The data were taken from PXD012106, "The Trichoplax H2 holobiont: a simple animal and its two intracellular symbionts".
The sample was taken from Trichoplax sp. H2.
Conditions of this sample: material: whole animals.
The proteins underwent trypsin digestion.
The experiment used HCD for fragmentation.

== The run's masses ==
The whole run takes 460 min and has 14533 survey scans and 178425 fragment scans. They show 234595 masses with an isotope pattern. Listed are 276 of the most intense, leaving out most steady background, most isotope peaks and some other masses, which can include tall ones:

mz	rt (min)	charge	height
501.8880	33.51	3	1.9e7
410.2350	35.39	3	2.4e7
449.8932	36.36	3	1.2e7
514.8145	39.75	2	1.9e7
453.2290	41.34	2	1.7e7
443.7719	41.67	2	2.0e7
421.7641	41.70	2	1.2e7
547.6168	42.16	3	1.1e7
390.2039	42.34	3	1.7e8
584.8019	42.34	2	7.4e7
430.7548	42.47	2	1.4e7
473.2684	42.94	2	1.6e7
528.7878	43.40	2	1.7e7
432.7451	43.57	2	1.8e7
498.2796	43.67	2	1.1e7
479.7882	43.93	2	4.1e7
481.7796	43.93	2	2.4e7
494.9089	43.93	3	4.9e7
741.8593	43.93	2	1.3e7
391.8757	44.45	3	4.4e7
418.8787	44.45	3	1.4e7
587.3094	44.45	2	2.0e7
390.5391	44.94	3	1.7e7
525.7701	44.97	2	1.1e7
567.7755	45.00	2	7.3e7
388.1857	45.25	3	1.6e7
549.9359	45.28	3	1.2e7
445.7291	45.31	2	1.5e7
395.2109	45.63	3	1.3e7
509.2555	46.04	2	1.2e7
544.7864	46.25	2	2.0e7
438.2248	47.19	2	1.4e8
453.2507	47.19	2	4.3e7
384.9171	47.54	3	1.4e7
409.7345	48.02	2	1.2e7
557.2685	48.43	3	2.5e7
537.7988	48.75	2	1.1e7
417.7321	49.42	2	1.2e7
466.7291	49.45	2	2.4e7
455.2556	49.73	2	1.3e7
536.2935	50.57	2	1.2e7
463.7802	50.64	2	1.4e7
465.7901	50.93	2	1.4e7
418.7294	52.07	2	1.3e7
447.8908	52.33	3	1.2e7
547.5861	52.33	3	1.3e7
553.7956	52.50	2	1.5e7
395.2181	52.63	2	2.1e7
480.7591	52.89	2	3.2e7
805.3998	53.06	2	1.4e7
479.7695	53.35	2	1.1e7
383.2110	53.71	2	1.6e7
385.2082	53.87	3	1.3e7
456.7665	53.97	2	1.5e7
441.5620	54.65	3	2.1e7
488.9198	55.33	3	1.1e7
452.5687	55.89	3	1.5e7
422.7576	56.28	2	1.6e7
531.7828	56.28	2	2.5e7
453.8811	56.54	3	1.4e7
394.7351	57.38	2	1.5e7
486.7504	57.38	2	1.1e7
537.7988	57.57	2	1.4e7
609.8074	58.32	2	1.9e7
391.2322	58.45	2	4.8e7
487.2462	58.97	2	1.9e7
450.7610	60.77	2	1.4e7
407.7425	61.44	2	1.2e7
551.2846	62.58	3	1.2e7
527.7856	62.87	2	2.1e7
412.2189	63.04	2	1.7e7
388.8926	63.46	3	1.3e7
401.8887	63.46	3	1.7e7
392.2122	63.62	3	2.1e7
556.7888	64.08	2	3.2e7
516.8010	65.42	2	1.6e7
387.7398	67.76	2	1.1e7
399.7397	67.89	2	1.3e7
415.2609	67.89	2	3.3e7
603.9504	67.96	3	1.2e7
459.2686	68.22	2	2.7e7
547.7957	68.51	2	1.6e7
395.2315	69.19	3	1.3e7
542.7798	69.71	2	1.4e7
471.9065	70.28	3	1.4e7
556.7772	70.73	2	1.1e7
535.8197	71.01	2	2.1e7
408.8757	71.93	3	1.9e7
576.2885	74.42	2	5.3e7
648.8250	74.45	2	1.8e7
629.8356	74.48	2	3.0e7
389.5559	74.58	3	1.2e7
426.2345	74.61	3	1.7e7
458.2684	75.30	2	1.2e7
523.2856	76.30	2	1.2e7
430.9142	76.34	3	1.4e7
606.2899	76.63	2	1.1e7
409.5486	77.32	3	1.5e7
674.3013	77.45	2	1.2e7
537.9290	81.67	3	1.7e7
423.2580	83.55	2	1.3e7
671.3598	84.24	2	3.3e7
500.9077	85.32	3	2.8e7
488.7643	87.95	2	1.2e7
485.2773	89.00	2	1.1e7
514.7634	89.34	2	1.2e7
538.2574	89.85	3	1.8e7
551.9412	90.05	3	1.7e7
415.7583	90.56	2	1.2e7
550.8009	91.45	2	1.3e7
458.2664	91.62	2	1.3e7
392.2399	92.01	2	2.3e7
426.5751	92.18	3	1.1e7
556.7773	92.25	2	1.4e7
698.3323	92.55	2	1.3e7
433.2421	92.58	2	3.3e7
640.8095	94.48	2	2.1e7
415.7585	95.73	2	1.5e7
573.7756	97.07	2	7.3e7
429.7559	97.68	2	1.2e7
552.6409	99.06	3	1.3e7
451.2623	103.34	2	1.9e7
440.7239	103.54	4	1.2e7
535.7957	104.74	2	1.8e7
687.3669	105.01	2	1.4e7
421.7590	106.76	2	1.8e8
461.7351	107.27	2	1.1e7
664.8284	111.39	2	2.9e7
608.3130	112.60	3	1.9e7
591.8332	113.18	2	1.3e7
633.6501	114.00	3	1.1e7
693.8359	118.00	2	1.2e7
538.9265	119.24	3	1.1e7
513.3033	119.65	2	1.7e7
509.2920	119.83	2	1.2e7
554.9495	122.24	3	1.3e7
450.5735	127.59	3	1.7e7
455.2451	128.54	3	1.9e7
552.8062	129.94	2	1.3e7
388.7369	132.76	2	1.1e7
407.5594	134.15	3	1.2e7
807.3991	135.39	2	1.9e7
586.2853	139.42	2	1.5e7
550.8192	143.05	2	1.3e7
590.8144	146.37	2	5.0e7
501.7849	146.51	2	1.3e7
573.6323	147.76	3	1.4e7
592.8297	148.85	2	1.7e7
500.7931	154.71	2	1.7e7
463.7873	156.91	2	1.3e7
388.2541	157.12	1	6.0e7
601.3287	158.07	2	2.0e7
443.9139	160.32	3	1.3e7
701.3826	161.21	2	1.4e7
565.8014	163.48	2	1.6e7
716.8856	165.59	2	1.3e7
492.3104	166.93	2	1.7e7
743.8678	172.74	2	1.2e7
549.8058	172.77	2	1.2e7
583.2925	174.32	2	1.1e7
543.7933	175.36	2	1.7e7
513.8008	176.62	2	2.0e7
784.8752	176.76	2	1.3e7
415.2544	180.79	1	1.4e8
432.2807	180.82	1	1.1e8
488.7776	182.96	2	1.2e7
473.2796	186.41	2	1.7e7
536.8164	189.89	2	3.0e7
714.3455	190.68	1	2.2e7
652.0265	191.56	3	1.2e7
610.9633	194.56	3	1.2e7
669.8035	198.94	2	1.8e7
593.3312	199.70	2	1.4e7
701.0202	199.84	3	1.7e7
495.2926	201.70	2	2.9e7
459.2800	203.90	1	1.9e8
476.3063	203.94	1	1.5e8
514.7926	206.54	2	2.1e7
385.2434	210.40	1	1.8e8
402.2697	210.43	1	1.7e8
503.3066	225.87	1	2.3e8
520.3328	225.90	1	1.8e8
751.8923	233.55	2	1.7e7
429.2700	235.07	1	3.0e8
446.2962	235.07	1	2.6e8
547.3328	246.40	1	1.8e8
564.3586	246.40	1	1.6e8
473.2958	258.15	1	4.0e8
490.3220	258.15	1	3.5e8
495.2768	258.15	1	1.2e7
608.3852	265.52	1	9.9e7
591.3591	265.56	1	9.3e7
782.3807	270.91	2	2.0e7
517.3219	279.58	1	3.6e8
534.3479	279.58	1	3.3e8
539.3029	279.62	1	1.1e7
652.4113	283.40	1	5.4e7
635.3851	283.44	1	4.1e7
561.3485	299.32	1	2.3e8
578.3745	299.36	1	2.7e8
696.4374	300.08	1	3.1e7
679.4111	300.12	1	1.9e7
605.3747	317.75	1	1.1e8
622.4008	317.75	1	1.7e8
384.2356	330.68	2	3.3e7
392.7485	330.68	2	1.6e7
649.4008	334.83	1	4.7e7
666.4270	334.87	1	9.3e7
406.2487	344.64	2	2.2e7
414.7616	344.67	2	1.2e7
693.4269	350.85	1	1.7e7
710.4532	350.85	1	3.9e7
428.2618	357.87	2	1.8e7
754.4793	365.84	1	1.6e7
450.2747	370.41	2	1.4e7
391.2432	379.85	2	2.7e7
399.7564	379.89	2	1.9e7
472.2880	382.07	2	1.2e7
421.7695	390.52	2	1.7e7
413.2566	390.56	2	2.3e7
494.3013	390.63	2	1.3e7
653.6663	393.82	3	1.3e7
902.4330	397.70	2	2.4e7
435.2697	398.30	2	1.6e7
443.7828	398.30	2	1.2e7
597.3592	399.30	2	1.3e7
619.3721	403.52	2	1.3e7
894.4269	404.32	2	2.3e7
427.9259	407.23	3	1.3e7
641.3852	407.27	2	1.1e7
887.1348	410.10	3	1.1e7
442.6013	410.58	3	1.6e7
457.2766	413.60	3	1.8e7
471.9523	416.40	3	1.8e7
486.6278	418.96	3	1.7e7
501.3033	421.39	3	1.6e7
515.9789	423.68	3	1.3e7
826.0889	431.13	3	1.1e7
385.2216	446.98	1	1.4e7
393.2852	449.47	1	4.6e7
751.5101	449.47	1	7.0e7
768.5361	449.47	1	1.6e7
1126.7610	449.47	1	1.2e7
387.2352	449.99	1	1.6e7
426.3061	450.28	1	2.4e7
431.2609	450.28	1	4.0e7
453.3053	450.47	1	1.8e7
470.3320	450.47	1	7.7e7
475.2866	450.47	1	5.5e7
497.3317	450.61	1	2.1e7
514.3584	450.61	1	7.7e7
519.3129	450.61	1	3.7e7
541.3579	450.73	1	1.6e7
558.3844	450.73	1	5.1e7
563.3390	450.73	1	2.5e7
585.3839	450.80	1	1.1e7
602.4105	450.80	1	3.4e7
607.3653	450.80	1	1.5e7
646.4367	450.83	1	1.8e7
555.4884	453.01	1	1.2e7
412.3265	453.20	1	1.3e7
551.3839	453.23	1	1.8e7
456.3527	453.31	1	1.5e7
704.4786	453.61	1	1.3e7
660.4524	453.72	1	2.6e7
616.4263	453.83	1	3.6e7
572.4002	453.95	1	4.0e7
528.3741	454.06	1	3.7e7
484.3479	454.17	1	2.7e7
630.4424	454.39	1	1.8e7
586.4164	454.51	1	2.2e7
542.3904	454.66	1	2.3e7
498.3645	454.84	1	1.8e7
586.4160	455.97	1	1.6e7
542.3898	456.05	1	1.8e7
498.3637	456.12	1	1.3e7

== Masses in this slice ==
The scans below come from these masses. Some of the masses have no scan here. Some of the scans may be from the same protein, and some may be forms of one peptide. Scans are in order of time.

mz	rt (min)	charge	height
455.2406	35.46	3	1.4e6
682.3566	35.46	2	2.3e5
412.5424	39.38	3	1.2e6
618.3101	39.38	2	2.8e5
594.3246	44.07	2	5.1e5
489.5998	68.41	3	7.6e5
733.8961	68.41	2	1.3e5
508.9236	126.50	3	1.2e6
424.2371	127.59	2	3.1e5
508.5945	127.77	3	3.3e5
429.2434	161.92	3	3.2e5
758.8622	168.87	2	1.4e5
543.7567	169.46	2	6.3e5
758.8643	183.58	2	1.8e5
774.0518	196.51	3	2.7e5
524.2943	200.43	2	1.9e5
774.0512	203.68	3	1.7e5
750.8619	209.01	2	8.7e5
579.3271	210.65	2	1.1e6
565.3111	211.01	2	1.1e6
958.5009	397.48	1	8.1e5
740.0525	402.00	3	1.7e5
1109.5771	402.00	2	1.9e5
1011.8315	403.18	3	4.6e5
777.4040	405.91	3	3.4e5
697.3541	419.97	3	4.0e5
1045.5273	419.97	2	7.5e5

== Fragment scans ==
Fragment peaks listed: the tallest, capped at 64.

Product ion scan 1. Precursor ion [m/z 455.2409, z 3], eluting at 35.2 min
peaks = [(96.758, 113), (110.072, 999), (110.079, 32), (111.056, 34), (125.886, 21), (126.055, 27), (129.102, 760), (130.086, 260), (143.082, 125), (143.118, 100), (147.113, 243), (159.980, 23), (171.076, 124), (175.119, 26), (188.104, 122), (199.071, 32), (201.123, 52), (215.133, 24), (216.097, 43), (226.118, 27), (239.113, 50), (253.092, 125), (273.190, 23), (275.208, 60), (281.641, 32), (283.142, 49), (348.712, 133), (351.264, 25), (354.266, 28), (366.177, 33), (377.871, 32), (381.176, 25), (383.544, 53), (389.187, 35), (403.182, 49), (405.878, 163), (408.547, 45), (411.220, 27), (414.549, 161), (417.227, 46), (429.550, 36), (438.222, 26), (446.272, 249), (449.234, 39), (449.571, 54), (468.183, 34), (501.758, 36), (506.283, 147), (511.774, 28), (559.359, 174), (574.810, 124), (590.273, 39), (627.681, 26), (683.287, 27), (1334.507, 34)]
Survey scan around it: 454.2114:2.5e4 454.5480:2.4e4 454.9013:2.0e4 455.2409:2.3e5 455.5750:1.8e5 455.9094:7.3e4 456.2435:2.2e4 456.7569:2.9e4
Annotated peaks:
110.072	Imm-H
129.102	y1-H2O
130.086	y1-NH3
147.113	y1
188.104	a2
199.071	b2-NH3
201.123	int(IS)
216.097	b2
239.113	int(TH)
253.092	int(HD)
275.208	y2
348.712	y6++
366.177	int(HDI)
383.544	y10+++
403.182	b7++
417.227	y11+++
446.272	y4
449.234	precursor-H2O+++
449.571	precursor-H2O+++ iso1
468.183	b4
506.283	y9++
559.359	y5
574.810	y10++
Peptide matches:
  NTHDISHLGNKK (almost certain, 99%)

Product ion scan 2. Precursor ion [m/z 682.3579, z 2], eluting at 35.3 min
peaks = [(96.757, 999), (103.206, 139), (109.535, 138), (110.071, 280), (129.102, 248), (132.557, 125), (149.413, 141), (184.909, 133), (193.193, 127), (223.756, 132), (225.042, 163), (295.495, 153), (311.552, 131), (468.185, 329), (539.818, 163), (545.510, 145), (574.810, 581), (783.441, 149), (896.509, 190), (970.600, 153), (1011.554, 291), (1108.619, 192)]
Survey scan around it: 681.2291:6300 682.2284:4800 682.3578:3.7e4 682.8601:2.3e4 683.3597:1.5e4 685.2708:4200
Annotated peaks:
110.071	Imm-H
129.102	y1-H2O
468.185	b4
574.810	y10++
783.441	y7
1011.554	y9
Peptide matches:
  NTHDISHLGNKK (highly likely, 90%)

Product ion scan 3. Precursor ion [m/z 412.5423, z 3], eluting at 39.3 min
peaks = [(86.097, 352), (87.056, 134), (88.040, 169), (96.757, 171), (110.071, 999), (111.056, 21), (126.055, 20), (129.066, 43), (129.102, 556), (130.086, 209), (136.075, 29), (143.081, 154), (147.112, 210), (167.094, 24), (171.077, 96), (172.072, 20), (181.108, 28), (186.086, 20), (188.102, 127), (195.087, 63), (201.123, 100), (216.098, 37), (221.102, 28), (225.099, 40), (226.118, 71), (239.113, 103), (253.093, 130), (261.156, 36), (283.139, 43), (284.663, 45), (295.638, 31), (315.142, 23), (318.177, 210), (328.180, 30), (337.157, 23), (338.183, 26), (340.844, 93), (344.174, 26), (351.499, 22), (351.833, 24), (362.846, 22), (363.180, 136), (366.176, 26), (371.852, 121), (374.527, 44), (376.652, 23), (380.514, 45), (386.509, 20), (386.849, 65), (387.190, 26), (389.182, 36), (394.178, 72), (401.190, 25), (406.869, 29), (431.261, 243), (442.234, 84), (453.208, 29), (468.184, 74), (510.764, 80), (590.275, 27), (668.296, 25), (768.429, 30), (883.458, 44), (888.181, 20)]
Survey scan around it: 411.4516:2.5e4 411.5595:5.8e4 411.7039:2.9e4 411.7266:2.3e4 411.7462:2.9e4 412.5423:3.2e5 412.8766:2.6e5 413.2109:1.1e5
Against scan 1, this peptide measures about 128.10 Da lighter. Recurring here: scan 1's b2, b4 and y1. Shifted by that mass, divided by the ion's charge: scan 1's y4 to 318.177 (y3 here), y5 to 431.261 (y4 here), y6++ to 284.663 (y5++ here), y9++ to 442.234 (y8++ here), y10++ to 510.764 (y9++ here).
Annotated peaks:
86.097	Imm-L/I
87.056	a1
88.040	Imm-D
110.071	Imm-H
129.102	y1-H2O
130.086	y1-NH3
147.112	y1
172.072	int(GN)
188.102	a2
201.123	int(IS)
216.098	b2
221.102	int(TH-H2O)
225.099	int(SH)
239.113	int(TH)
253.093	int(HD)
261.156	y2
284.663	y5++
318.177	y3
328.180	y6++
338.183	int(ISH)
340.844	y9+++
366.176	int(HDI)
374.527	y10+++
394.178	b7-H2O++
406.869	precursor-NH3+++
431.261	y4
442.234	y8++
453.208	int(HDIS)
468.184	b4
510.764	y9++
668.296	b6
768.429	y7
883.458	y8
Peptide matches:
  NTHDISHLGNK (almost certain, 99%)

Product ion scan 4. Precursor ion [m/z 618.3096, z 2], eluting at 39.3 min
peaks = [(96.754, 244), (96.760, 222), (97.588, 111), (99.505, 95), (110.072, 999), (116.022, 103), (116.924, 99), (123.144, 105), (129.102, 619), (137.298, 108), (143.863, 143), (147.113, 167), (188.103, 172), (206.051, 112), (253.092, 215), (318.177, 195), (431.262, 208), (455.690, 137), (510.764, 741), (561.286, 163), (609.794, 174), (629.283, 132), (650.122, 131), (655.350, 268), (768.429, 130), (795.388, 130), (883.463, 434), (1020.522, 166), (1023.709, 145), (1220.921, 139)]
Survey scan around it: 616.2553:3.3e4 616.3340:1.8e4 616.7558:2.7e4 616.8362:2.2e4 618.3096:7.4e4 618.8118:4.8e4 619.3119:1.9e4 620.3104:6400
Same neutral mass as scan 3, in a different charge state and at about the same time. Recurring here: that scan's y1, y3, y4, y7, y8 and y9++.
Annotated peaks:
110.072	Imm-H
129.102	y1-H2O
147.113	y1
188.103	a2
253.092	int(HD)
318.177	y3
431.262	y4
510.764	y9++
561.286	y10++
609.794	precursor-NH3++
655.350	y6
768.429	y7
883.463	y8
1020.522	y9
Peptide matches:
  NTHDISHLGNK (almost certain, 99%)

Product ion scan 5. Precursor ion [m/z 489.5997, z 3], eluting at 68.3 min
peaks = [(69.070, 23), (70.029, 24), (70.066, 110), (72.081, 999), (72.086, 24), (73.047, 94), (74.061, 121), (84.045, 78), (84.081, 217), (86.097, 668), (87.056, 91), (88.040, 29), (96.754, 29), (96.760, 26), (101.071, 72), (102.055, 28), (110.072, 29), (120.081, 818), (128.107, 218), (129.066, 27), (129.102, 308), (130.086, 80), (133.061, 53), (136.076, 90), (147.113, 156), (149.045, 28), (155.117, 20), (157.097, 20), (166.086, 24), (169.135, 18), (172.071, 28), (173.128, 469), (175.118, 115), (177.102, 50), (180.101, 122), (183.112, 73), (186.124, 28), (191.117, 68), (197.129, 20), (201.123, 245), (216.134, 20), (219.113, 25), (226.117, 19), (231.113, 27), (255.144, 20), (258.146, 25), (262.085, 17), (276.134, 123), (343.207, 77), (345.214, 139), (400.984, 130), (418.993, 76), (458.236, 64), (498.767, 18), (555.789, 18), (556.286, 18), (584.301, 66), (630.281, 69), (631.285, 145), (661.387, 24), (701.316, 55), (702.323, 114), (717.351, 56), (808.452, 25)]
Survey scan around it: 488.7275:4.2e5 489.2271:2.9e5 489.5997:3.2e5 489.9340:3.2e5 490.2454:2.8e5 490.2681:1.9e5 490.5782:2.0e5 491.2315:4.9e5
Annotated peaks:
70.066	Imm-P
72.081	Imm-V
74.061	y1++
84.081	Imm-K-NH3
87.056	Imm-N
120.081	Imm-F
129.102	y1-H2O
130.086	y1-NH3
147.113	y1
157.097	int(VG)
172.071	int(GN)
173.128	a2
183.112	b2-H2O
201.123	b2
216.134	int(SK)
258.146	int(TVG)
345.214	y3
498.767	y9++
555.789	y10++
556.286	y10++ iso1
584.301	y11++
661.387	y6
808.452	y7
Peptide matches:
  VTVGNSTFTSKPTK (almost certain, 99%)

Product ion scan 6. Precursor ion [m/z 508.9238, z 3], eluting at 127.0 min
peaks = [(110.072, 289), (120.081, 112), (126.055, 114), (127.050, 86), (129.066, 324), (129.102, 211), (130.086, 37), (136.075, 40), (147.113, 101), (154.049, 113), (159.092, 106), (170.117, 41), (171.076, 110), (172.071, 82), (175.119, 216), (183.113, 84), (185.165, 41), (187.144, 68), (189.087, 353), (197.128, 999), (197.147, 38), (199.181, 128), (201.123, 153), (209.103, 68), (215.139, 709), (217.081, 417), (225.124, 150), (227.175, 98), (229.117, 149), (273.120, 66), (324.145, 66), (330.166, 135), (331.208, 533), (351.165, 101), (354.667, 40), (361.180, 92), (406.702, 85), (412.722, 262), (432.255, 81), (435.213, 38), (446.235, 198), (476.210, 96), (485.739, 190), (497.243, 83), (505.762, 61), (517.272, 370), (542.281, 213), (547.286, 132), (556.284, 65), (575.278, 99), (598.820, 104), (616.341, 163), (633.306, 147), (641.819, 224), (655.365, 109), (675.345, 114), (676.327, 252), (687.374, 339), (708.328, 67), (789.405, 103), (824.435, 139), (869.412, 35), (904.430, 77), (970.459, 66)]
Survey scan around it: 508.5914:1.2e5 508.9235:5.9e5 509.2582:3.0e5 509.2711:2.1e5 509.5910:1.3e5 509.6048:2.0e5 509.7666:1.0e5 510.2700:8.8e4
Annotated peaks:
110.072	Imm-H
159.092	Imm-W
172.071	int(GN)
175.119	y1
209.103	int(HA)
215.139	a2
225.124	b2-H2O
273.120	int(GNT)
324.145	int(WH)
331.208	y3
412.722	y8++
446.235	y4
505.762	y9++
517.272	y5
556.284	y10++
616.341	y6
633.306	y12-NH3++
641.819	y12++
687.374	y7
824.435	y8
Peptide matches:
  EIGNTWHAVAN(+0.98)GVR (almost certain, 99%)

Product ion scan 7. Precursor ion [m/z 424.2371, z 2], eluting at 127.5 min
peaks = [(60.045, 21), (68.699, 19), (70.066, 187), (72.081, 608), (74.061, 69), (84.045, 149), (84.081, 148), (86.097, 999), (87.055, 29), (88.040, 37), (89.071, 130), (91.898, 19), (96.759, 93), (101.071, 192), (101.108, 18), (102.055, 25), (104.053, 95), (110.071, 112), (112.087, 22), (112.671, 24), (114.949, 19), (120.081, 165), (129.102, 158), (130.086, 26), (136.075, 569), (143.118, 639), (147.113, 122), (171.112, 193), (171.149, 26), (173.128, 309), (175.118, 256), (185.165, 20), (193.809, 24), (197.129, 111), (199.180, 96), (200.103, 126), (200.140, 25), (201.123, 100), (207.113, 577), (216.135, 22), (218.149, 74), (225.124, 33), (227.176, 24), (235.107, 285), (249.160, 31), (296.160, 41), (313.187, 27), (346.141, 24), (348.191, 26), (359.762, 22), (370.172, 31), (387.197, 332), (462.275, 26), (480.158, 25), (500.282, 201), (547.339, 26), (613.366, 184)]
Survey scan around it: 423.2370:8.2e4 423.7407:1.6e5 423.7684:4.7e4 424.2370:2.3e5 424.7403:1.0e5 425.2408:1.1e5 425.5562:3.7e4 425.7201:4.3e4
Annotated peaks: no ion series assigned
Peptide matches: none found

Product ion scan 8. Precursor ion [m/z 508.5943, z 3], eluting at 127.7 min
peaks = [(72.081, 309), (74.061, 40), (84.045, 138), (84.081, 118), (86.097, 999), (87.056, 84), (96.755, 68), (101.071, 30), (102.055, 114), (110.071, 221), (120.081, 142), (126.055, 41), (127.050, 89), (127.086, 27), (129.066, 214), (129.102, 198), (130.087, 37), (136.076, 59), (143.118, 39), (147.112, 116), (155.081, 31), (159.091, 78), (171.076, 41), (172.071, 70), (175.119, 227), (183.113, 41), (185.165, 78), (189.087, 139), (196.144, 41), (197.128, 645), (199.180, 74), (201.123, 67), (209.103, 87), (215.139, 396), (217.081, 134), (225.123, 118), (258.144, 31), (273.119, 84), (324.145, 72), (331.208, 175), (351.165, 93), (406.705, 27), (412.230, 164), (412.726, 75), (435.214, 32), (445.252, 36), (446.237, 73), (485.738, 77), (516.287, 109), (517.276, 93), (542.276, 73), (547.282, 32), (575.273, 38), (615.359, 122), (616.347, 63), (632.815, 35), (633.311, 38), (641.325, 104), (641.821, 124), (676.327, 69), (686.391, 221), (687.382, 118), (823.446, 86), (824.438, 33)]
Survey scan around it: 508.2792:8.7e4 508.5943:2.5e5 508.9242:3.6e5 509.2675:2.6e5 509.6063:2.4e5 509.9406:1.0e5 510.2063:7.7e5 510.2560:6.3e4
Compared with scan 6, the neutral mass is about 0.99 Da lighter. The peaks in common include that scan's y1 and y3. Shifted by that mass: that scan's y4 to 445.252, y5 to 516.287, y6 to 615.359, y7 to 686.391, y8 to 823.446.
Annotated peaks:
72.081	Imm-V
74.061	Imm-T
84.045	Imm-E-H2O
86.097	Imm-L/I
87.056	Imm-N
102.055	a1
110.071	Imm-H
159.091	Imm-W
172.071	int(GN)
175.119	y1
209.103	int(HA)
215.139	a2
225.123	b2-H2O
273.119	int(GNT)
324.145	int(WH)
331.208	y3
412.230	y8++
445.252	y4
516.287	y5
547.282	y10-NH3++
615.359	y6
632.815	y12-NH3++
633.311	y12-NH3++ iso1
641.325	y12++
641.821	y12++ iso1
686.391	y7
823.446	y8
Peptide matches:
  EIGNTWHAVANGVR (almost certain, 99%)

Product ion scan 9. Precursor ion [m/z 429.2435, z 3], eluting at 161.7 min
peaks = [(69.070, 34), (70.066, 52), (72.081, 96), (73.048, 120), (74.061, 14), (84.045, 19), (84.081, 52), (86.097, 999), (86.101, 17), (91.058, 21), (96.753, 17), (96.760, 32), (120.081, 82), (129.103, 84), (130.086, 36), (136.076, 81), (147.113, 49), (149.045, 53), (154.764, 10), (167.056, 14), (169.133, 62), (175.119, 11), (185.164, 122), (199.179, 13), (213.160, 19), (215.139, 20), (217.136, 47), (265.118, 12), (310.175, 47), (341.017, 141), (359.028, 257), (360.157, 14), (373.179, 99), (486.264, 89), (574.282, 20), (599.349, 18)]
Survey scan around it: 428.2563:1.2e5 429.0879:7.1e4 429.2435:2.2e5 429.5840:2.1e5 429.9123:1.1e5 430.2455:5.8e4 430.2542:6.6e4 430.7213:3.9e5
Annotated peaks:
74.061	y1++
84.081	Imm-K-NH3
86.097	Imm-L/I
129.103	y1-H2O
130.086	y1-NH3
136.076	Imm-Y
147.113	y1
215.139	int(LT)
265.118	int(TY)
310.175	y2
373.179	b3
486.264	b4
574.282	y4
599.349	b5
Peptide matches:
  RTDLLLTYYK (almost certain, 99%)

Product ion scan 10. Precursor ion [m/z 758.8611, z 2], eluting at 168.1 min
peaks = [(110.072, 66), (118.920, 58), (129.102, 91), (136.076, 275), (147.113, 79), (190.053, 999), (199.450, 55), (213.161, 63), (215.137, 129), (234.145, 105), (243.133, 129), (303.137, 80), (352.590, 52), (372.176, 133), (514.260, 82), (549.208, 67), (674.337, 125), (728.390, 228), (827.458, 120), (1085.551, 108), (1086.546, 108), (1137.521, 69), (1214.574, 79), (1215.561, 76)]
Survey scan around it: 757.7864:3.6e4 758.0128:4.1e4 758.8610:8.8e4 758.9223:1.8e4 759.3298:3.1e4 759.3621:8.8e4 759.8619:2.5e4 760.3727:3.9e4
Annotated peaks:
110.072	Imm-H
129.102	y1-H2O
147.113	y1
190.053	b1
215.137	int(TL)
243.133	int(IE)
303.137	b2
372.176	int(IEE)
514.260	y4
728.390	y6
827.458	y7
1085.551	y9
1086.546	y9 iso1
1214.574	y10
Peptide matches:
  (+42.01)-M(+15.99)IEEEVTLTHEK (almost certain, 99%)

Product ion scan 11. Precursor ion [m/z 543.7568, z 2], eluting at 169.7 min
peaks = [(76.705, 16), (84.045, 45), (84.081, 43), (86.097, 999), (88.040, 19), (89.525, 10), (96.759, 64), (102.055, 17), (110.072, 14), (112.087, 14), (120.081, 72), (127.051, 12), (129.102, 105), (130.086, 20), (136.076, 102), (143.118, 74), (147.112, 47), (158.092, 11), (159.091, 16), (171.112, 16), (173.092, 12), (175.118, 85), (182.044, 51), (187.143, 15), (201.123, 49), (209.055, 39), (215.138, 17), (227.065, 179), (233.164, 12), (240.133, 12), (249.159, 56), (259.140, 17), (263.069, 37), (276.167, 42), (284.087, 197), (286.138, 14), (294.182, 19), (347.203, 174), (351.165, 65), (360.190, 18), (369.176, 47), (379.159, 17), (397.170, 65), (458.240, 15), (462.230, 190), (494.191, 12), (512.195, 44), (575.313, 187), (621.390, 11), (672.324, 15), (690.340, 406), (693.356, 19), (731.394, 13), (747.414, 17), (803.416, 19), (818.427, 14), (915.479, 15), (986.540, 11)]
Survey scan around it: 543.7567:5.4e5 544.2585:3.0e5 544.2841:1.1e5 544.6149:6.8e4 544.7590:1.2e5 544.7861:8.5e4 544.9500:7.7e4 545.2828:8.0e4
Annotated peaks:
84.045	Imm-E-H2O
86.097	Imm-L/I
88.040	Imm-D
102.055	a1
112.087	Imm-R-NH3
143.118	int(GL-CO)
158.092	y1-NH3
171.112	int(GL)
173.092	int(AT)
175.118	y1
209.055	b2-H2O
227.065	b2
259.140	y2-NH3
276.167	y2
284.087	b3
286.138	int(GLD)
347.203	y3
369.176	a4
379.159	b4-H2O
397.170	b4
462.230	y4
494.191	b5-H2O
512.195	b5
575.313	y5
672.324	y6-H2O
690.340	y6
803.416	y7
Peptide matches:
  EN(-17.03)GLDIDATR (more likely than not, 75%)
  none of these (less likely, 25%)

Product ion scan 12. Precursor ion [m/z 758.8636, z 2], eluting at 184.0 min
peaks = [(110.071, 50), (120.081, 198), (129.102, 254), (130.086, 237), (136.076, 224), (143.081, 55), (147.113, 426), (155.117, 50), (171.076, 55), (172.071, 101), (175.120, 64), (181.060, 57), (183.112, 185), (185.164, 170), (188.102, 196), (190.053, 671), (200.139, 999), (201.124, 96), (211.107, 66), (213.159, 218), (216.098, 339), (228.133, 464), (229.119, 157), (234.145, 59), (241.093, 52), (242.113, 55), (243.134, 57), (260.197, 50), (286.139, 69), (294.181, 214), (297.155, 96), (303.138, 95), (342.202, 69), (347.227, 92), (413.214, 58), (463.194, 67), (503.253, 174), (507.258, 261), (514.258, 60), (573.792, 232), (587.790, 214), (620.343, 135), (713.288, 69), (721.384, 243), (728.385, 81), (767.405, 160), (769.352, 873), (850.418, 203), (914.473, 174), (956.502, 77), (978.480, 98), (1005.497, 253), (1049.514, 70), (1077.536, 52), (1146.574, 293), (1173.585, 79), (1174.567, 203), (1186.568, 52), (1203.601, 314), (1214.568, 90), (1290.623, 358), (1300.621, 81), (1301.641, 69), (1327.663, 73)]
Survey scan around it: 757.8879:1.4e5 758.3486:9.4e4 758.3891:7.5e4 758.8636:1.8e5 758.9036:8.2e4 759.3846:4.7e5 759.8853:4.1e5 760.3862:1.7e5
The same precursor as scan 10, but 16 min later. The peaks in common include scan 10's b1, b2, y1, y4, y6 and y10.
Annotated peaks:
110.071	Imm-H
129.102	y1-H2O
130.086	y1-NH3
147.113	y1
190.053	b1
303.138	b2
413.214	y3
514.258	y4
728.385	y6
956.502	y8
1214.568	y10
1327.663	y11
Peptide matches:
  (+42.01)-M(+15.99)IEEEVTLTHEK (almost certain, 99%)
Probably co-isolated: NLSGPAQEAQEVFK (2+, m/z 759.38): b2 228.133, y2 294.181, y6 721.384, y8 978.480, y10 1146.574, y11 1203.601, y12 1290.623

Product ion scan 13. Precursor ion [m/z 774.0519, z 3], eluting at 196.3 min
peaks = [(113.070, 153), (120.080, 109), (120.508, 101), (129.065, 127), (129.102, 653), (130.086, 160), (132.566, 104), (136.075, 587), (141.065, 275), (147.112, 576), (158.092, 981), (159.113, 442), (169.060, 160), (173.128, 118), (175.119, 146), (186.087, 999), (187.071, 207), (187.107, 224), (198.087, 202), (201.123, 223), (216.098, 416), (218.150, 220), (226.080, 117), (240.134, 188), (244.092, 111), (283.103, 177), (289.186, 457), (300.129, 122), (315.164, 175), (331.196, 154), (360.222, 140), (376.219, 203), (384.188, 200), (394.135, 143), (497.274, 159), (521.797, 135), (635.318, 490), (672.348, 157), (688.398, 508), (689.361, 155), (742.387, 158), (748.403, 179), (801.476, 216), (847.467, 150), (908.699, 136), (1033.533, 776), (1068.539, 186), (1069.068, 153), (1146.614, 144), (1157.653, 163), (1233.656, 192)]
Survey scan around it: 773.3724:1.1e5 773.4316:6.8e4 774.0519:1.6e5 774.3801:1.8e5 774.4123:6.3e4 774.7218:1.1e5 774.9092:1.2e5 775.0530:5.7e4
Annotated peaks:
129.102	y1-H2O
130.086	y1-NH3
136.075	Imm-Y
147.112	y1
158.092	a2
169.060	b2-NH3
186.087	b2
187.071	int(EG)
198.087	int(SQ-H2O)
201.123	y2-NH3
216.098	int(SQ)
218.150	y2
226.080	int(NE-H2O)
244.092	int(NE)
283.103	b3-NH3
289.186	y3
300.129	b3
360.222	y4
688.398	y7
801.476	y8
1157.653	y11
Peptide matches:
  NANEGEYQEKENLLSQLAAAK (highly likely, 90%)
Probably co-isolated: SVQSLGEVIC(+57.02)VTQK (2+, m/z 774.41): b2 187.107, b3 315.164, y3 376.219, y5 635.318, y6 748.403, y7 847.467, y9 1033.533, y10 1146.614, y11 1233.656

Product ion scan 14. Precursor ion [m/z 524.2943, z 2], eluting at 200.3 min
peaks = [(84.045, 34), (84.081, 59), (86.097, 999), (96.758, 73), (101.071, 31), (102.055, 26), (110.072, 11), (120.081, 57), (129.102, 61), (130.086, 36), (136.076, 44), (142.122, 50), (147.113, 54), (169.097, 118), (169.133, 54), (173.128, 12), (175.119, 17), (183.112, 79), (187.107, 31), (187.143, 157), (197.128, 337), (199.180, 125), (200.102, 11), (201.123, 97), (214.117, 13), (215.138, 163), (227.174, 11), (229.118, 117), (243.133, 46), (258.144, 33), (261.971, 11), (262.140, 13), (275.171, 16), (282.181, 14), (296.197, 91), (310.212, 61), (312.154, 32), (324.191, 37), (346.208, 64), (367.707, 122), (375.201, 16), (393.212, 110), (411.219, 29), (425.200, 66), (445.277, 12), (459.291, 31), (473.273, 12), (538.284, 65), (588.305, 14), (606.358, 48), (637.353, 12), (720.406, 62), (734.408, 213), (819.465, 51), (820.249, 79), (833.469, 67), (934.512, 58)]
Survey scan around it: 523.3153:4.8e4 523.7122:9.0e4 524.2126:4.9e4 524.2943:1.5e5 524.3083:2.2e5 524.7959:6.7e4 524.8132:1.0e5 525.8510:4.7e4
Annotated peaks:
84.045	Imm-Q-NH3
84.081	Imm-K-NH3
86.097	Imm-L/I
101.071	Imm-Q
120.081	Imm-F
129.102	y1-H2O
130.086	y1-NH3
147.113	y1
200.102	int(AQ)
201.123	a2
214.117	int(VN)
229.118	b2
258.144	y2-NH3
275.171	y2
346.208	y3
375.201	int(NFL)
425.200	b4-NH3
459.291	y4
606.358	y5
720.406	y6
819.465	y7
934.512	y8
Peptide matches:
  LDVNFLAQK (almost certain, 99%)

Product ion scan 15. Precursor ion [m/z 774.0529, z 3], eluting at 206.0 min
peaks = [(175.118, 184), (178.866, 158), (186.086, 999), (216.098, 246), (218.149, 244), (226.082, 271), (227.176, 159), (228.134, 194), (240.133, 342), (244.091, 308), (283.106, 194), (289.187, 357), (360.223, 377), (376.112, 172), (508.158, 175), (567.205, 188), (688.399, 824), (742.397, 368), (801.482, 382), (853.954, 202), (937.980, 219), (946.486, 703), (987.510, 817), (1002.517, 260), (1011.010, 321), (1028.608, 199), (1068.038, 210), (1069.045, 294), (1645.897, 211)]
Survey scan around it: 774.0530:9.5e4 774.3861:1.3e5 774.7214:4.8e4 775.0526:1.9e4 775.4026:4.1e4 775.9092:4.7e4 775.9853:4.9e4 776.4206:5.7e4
Same precursor as scan 13, but 10 min later. The peaks in common include scan 13's b2, y2, y3, y4, y7 and y8.
Annotated peaks:
186.086	b2
216.098	int(SQ)
218.149	y2
226.082	int(NE-H2O)
227.176	int(LL)
228.134	int(NL)
244.091	int(NE)
283.106	b3-NH3
289.187	y3
360.223	y4
688.399	y7
801.482	y8
937.980	y17-NH3++
946.486	y17++
1011.010	y18++
1028.608	y10
1068.038	y19++
Peptide matches:
  NANEGEYQEKENLLSQLAAAK (highly likely, 90%)

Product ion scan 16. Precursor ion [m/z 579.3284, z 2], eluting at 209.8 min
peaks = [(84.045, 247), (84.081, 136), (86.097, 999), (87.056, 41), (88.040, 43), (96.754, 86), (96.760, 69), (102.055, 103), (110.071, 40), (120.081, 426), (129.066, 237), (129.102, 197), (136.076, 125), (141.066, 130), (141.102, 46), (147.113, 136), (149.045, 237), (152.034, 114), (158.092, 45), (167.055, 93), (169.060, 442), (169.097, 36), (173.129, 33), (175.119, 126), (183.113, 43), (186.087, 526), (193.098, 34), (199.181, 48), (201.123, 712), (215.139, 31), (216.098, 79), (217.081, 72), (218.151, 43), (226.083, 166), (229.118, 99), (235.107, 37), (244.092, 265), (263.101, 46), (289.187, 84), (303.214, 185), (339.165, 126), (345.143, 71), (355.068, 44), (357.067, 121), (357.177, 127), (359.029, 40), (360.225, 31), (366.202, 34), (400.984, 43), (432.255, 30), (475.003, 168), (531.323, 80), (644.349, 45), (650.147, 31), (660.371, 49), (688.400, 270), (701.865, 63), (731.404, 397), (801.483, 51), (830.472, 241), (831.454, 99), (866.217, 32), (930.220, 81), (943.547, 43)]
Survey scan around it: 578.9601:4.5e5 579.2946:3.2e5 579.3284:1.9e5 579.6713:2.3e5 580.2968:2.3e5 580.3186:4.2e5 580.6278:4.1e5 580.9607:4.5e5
Compared with scan 13, this peptide measures about 1162.49 Da lighter. Shared peaks include that scan's y1, y2, y3, y4, y7 and y8.
Annotated peaks:
84.045	Imm-E-H2O
84.081	Imm-K-NH3
86.097	Imm-L/I
87.056	Imm-N
102.055	a1
129.102	y1-H2O
147.113	y1
201.123	y2-NH3
216.098	a2
218.151	y2
226.083	b2-H2O
244.092	b2
289.187	y3
339.165	b3-H2O
357.177	b3
360.225	y4
688.400	y7
801.483	y8
Peptide matches:
  ENLLSQLAAAK (almost certain, 99%)
Probably co-isolated: GQFDTNELVAEVEKR (3+, m/z 578.96): y1 175.119, b2 186.087, y2 303.214, y3 432.255, y4 531.323, y5 660.371, y6 731.404, y7 830.472

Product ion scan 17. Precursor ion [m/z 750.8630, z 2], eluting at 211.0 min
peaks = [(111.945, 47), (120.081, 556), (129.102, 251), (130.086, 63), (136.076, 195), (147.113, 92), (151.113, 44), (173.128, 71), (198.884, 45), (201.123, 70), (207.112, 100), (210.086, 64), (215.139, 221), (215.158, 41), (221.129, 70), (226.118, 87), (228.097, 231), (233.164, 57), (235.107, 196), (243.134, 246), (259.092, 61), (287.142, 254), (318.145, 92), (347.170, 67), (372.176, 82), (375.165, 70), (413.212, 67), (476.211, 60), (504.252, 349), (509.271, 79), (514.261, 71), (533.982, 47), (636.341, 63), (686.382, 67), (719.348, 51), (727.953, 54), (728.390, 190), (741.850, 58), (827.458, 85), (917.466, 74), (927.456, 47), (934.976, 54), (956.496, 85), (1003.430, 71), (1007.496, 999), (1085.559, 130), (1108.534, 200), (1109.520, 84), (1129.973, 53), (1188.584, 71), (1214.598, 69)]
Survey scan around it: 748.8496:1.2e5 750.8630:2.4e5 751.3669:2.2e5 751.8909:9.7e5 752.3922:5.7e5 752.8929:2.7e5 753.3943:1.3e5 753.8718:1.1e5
Against scan 10, the neutral mass is about 16.00 Da lighter. The peaks in common include scan 10's y1, y4, y6, y7, y9 and y10. Moved by the same mass: scan 10's b2 to 287.142.
Annotated peaks:
129.102	y1-H2O
130.086	y1-NH3
147.113	y1
287.142	b2
413.212	y3
514.261	y4
728.390	y6
741.850	precursor-H2O++
827.458	y7
956.496	y8
1085.559	y9
1214.598	y10
Peptide matches:
  (+42.01)-MIEEEVTLTHEK (almost certain, 99%)

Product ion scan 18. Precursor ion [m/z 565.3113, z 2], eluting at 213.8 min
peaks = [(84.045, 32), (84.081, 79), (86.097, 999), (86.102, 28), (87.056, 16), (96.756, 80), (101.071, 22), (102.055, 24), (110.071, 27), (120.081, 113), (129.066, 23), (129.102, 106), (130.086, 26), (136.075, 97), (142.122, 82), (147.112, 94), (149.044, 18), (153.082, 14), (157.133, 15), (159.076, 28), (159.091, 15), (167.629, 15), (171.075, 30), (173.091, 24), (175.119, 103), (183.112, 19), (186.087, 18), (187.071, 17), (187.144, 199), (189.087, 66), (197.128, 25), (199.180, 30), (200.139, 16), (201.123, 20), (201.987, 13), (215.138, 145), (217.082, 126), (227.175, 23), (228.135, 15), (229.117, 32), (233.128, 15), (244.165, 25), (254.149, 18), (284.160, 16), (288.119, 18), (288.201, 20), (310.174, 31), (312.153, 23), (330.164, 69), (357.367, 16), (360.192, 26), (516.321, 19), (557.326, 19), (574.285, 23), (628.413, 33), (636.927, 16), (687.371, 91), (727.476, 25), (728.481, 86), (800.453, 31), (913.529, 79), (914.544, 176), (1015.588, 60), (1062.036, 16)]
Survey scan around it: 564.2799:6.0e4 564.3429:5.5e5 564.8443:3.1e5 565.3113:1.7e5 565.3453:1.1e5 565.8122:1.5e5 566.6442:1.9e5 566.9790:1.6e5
Relative to scan 9, this peptide measures about 156.10 Da lighter. Shared peaks include that scan's y1, y2 and y4. Moved by the same mass: that scan's b3 to 217.082 (b2 here), b4 to 330.164 (b3 here).
Annotated peaks:
84.081	Imm-K-NH3
86.097	Imm-L/I
129.102	y1-H2O
130.086	y1-NH3
136.075	Imm-Y
147.112	y1
187.144	int(LT-CO)
189.087	a2
197.128	int(LT-H2O)
199.180	int(LL-CO)
201.123	int(DL-CO)
215.138	int(LT)
217.082	b2
227.175	int(LL)
229.117	int(DL)
310.174	y2
312.153	b3-H2O
330.164	b3
574.285	y4
687.371	y5
800.453	y6
913.529	y7
Peptide matches:
  TDLLLTYYK (almost certain, 99%)

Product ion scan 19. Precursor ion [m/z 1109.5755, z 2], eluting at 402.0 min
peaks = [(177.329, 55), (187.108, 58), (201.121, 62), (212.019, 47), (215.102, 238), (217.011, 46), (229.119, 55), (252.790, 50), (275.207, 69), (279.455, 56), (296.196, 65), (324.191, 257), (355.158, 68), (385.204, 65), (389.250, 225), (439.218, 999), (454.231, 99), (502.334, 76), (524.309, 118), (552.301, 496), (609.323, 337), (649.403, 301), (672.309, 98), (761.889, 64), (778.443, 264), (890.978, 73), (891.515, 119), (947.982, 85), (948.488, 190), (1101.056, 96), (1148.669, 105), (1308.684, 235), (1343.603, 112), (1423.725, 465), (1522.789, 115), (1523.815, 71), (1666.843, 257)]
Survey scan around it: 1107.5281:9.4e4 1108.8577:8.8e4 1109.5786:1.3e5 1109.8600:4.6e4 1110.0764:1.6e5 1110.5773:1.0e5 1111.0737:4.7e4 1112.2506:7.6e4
Annotated peaks:
187.108	int(SV)
215.102	int(VD)
229.119	int(DL)
275.207	y2
296.196	a3
324.191	b3
389.250	y3
439.218	b4
502.334	y4
524.309	a5
552.301	b5
609.323	b6
649.403	y5
778.443	y6
947.982	y17++
948.488	y17++ iso1
1101.056	precursor-NH3++
1148.669	y10
1308.684	y11
1423.725	y12
1522.789	y13
1666.843	y15
Peptide matches:
  (-17.03)-QLVDLGSVDC(+57.02)GSLLEFLNKK (almost certain, 99%)

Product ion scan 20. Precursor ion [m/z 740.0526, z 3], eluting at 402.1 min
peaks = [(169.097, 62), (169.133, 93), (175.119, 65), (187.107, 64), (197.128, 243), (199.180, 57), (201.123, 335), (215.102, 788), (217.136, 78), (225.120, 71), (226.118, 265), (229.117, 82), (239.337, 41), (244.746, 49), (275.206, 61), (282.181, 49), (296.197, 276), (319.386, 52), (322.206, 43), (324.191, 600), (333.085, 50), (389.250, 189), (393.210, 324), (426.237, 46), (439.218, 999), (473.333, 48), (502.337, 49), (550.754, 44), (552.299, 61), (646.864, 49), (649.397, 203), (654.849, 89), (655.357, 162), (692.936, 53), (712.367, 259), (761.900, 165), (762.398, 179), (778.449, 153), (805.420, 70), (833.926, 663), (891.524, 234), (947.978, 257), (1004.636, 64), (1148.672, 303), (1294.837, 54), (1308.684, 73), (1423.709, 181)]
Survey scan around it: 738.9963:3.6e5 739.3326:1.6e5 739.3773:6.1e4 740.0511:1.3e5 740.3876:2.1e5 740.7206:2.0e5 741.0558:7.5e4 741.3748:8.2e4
Same neutral mass as scan 19, at another charge and at about the same time. The peaks in common include scan 19's y3, y4, y5, y6, y10, y11, y12 and y17++.
Annotated peaks:
169.097	int(SV-H2O)
187.107	int(SV)
197.128	a2
201.123	int(SL)
215.102	int(VD)
225.120	b2
229.117	int(DL)
275.206	y2
296.197	a3
324.191	b3
333.085	int(DC(+57.02)G)
389.250	y3
439.218	b4
502.337	y4
552.299	b5
649.397	y5
654.849	y11++
712.367	y12++
761.900	y13++
762.398	y13++ iso1
778.449	y6
805.420	y14++
833.926	y15++
891.524	y7
947.978	y17++
1148.672	y10
1308.684	y11
1423.709	y12
Peptide matches:
  (-17.03)-QLVDLGSVDC(+57.02)GSLLEFLNKK (almost certain, 99%)

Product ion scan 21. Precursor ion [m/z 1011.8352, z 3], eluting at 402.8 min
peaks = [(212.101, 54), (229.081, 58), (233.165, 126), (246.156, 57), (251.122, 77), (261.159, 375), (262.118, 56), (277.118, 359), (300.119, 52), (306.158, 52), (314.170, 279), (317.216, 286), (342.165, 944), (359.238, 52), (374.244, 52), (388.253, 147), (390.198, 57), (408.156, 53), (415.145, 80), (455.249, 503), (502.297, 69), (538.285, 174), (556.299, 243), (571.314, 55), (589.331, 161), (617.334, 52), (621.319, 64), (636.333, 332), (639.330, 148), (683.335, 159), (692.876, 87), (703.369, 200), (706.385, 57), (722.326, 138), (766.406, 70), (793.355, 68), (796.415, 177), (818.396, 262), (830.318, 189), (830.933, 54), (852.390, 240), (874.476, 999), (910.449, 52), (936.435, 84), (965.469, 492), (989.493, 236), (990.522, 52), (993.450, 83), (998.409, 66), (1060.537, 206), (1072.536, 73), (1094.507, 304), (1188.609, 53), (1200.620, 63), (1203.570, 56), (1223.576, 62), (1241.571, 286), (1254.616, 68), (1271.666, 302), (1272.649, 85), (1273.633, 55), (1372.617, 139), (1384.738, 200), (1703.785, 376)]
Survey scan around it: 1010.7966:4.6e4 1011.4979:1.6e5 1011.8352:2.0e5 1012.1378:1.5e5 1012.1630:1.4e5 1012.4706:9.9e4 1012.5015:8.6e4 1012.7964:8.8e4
Annotated peaks:
233.165	a2
261.159	b2
314.170	int(EAI)
317.216	y3
374.244	b3
388.253	y4
390.198	int(IFE)
408.156	int(FEM)
502.297	y5
571.314	b5-H2O
589.331	b5
636.333	b11++
683.335	int(PQKEEA)
692.876	b12++
703.369	y7
766.406	b13++
818.396	y8
830.933	b14++
965.469	y9
1094.507	y10
1200.620	b10
1223.576	y11-H2O
1241.571	y11
1254.616	b11-NH3
1271.666	b11
1372.617	y12
1384.738	b12
Peptide matches:
  FLITNPQKEEAIFEMFEFDSNNALGK at M+1 (highly likely, 90%)

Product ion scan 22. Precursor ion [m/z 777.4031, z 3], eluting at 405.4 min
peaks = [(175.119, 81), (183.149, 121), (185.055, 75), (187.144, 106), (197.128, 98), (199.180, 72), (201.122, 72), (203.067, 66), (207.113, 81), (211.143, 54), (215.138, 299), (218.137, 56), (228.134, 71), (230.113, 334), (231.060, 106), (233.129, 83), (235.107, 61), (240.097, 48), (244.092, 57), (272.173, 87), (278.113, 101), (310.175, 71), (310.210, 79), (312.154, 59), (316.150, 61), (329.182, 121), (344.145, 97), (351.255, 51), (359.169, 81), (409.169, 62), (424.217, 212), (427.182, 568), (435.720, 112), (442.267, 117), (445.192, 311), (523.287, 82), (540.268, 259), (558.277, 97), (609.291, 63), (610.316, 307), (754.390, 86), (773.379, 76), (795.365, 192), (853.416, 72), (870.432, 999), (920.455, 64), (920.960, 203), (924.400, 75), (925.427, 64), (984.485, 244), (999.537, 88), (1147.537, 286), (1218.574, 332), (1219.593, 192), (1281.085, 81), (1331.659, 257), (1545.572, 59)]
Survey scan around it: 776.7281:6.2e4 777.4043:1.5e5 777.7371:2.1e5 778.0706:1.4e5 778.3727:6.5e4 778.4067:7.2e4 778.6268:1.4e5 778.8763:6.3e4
Annotated peaks:
187.144	int(IT-CO)
197.128	int(IT-H2O)
203.067	a2
207.113	int(AY-CO)
215.138	int(IT)
228.134	int(QV)
230.113	int(TQ)
231.060	b2
235.107	int(AY)
278.113	int(YN)
310.175	y2
316.150	a3
329.182	int(TQV)
344.145	b3
424.217	y3
427.182	b4-H2O
435.720	y7++
442.267	int(LTQV)
445.192	b4
523.287	y4
540.268	b5-H2O
558.277	b5
610.316	y5
754.390	b7-H2O
773.379	y6
870.432	y7
984.485	y8
999.537	b9
1147.537	y9
1218.574	y10
1331.659	y11
Peptide matches:
  DDITLLTQVLAYNPYSVNYK (almost certain, 99%)

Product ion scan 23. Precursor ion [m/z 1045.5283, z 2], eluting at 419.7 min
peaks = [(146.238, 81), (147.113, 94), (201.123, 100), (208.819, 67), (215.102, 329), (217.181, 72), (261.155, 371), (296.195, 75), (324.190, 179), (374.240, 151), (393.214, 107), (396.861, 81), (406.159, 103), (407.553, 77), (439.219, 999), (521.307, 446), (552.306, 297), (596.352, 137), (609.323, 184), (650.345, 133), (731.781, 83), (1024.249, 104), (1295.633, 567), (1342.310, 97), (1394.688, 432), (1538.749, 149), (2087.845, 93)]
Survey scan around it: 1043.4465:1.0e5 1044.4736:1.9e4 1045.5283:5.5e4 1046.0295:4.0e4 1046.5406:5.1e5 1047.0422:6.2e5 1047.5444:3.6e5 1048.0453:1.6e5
Relative to scan 20, this peptide measures about 128.09 Da lighter. Recurring here: that scan's b3, b4 and b5. Shifted by that mass: scan 20's y2 to 147.113 (y1 here), y3 to 261.155 (y2 here), y4 to 374.240 (y3 here), y5 to 521.307 (y4 here), y6 to 650.345 (y5 here).
Annotated peaks:
147.113	y1
201.123	int(SL)
215.102	int(VD)
261.155	y2
296.195	a3
324.190	b3
374.240	y3
439.219	b4
521.307	y4
552.306	b5
609.323	b6
650.345	y5
1295.633	y11
1394.688	y12
1538.749	y14
Peptide matches:
  (-17.03)-QLVDLGSVDC(+57.02)GSLLEFLNK (almost certain, 99%)

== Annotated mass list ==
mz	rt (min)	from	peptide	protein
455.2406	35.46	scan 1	NTHDISHLGNKK	Myb-like domain-containing protein (B3RK55)
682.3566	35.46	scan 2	NTHDISHLGNKK	Myb-like domain-containing protein (B3RK55)
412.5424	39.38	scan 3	NTHDISHLGNK	Myb-like domain-containing protein (B3RK55)
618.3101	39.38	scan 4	NTHDISHLGNK	Myb-like domain-containing protein (B3RK55)
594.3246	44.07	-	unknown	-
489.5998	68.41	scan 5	VTVGNSTFTSKPTK	FAM62
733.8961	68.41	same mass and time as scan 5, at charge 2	VTVGNSTFTSKPTK	FAM62
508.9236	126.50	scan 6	EIGNTWHAVAN(+0.98)GVR	Myb-like domain-containing protein (B3RK55)
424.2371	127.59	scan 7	unknown	-
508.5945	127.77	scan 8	EIGNTWHAVANGVR	Myb-like domain-containing protein (B3RK55)
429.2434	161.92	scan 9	RTDLLLTYYK	Myb-like domain-containing protein (B3RK55)
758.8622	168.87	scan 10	(+42.01)-M(+15.99)IEEEVTLTHEK	Myb-like domain-containing protein (B3RK55)
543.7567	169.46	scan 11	EN(-17.03)GLDIDATR (uncertain)	Myb-like domain-containing protein (B3RK55), if the peptide is right
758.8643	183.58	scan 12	(+42.01)-M(+15.99)IEEEVTLTHEK	Myb-like domain-containing protein (B3RK55)
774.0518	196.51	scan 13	NANEGEYQEKENLLSQLAAAK	Myb-like domain-containing protein (B3RK55)
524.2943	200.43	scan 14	LDVNFLAQK	FAM62
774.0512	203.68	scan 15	NANEGEYQEKENLLSQLAAAK	Myb-like domain-containing protein (B3RK55)
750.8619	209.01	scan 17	(+42.01)-MIEEEVTLTHEK	Myb-like domain-containing protein (B3RK55)
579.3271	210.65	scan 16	ENLLSQLAAAK	Myb-like domain-containing protein (B3RK55)
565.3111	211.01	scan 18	TDLLLTYYK	Myb-like domain-containing protein (B3RK55)
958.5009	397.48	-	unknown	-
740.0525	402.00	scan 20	(-17.03)-QLVDLGSVDC(+57.02)GSLLEFLNKK	Myb-like domain-containing protein (B3RK55)
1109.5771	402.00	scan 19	(-17.03)-QLVDLGSVDC(+57.02)GSLLEFLNKK	Myb-like domain-containing protein (B3RK55)
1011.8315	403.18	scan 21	FLITNPQKEEAIFEMFEFDSNNALGK at M+1	FAM62
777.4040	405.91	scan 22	DDITLLTQVLAYNPYSVNYK	Myb-like domain-containing protein (B3RK55)
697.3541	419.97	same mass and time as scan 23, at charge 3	(-17.03)-QLVDLGSVDC(+57.02)GSLLEFLNK	Myb-like domain-containing protein (B3RK55)
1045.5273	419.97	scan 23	(-17.03)-QLVDLGSVDC(+57.02)GSLLEFLNK	Myb-like domain-containing protein (B3RK55)

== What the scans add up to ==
- Scans 1, 2, 3, 4, 6, 8, 9, 10, 12, 13, 15, 16, 17, 18, 19, 20, 22 and 23: 11 peptides of Myb-like domain-containing protein (TRIADDRAFT_51630, B3RK55, Trichoplax adhaerens). These scans cover residues 1-12, 30-63, 77-86, 96-116 and 155-186 of its 243 residues. Scan 11 may belong here too.
- Scans 5, 14 and 21: 3 peptides of FAM62 (FAM62, B3SBM2, Trichoplax adhaerens). These scans cover residues 32-40, 111-124 and 138-163 of its 414 residues.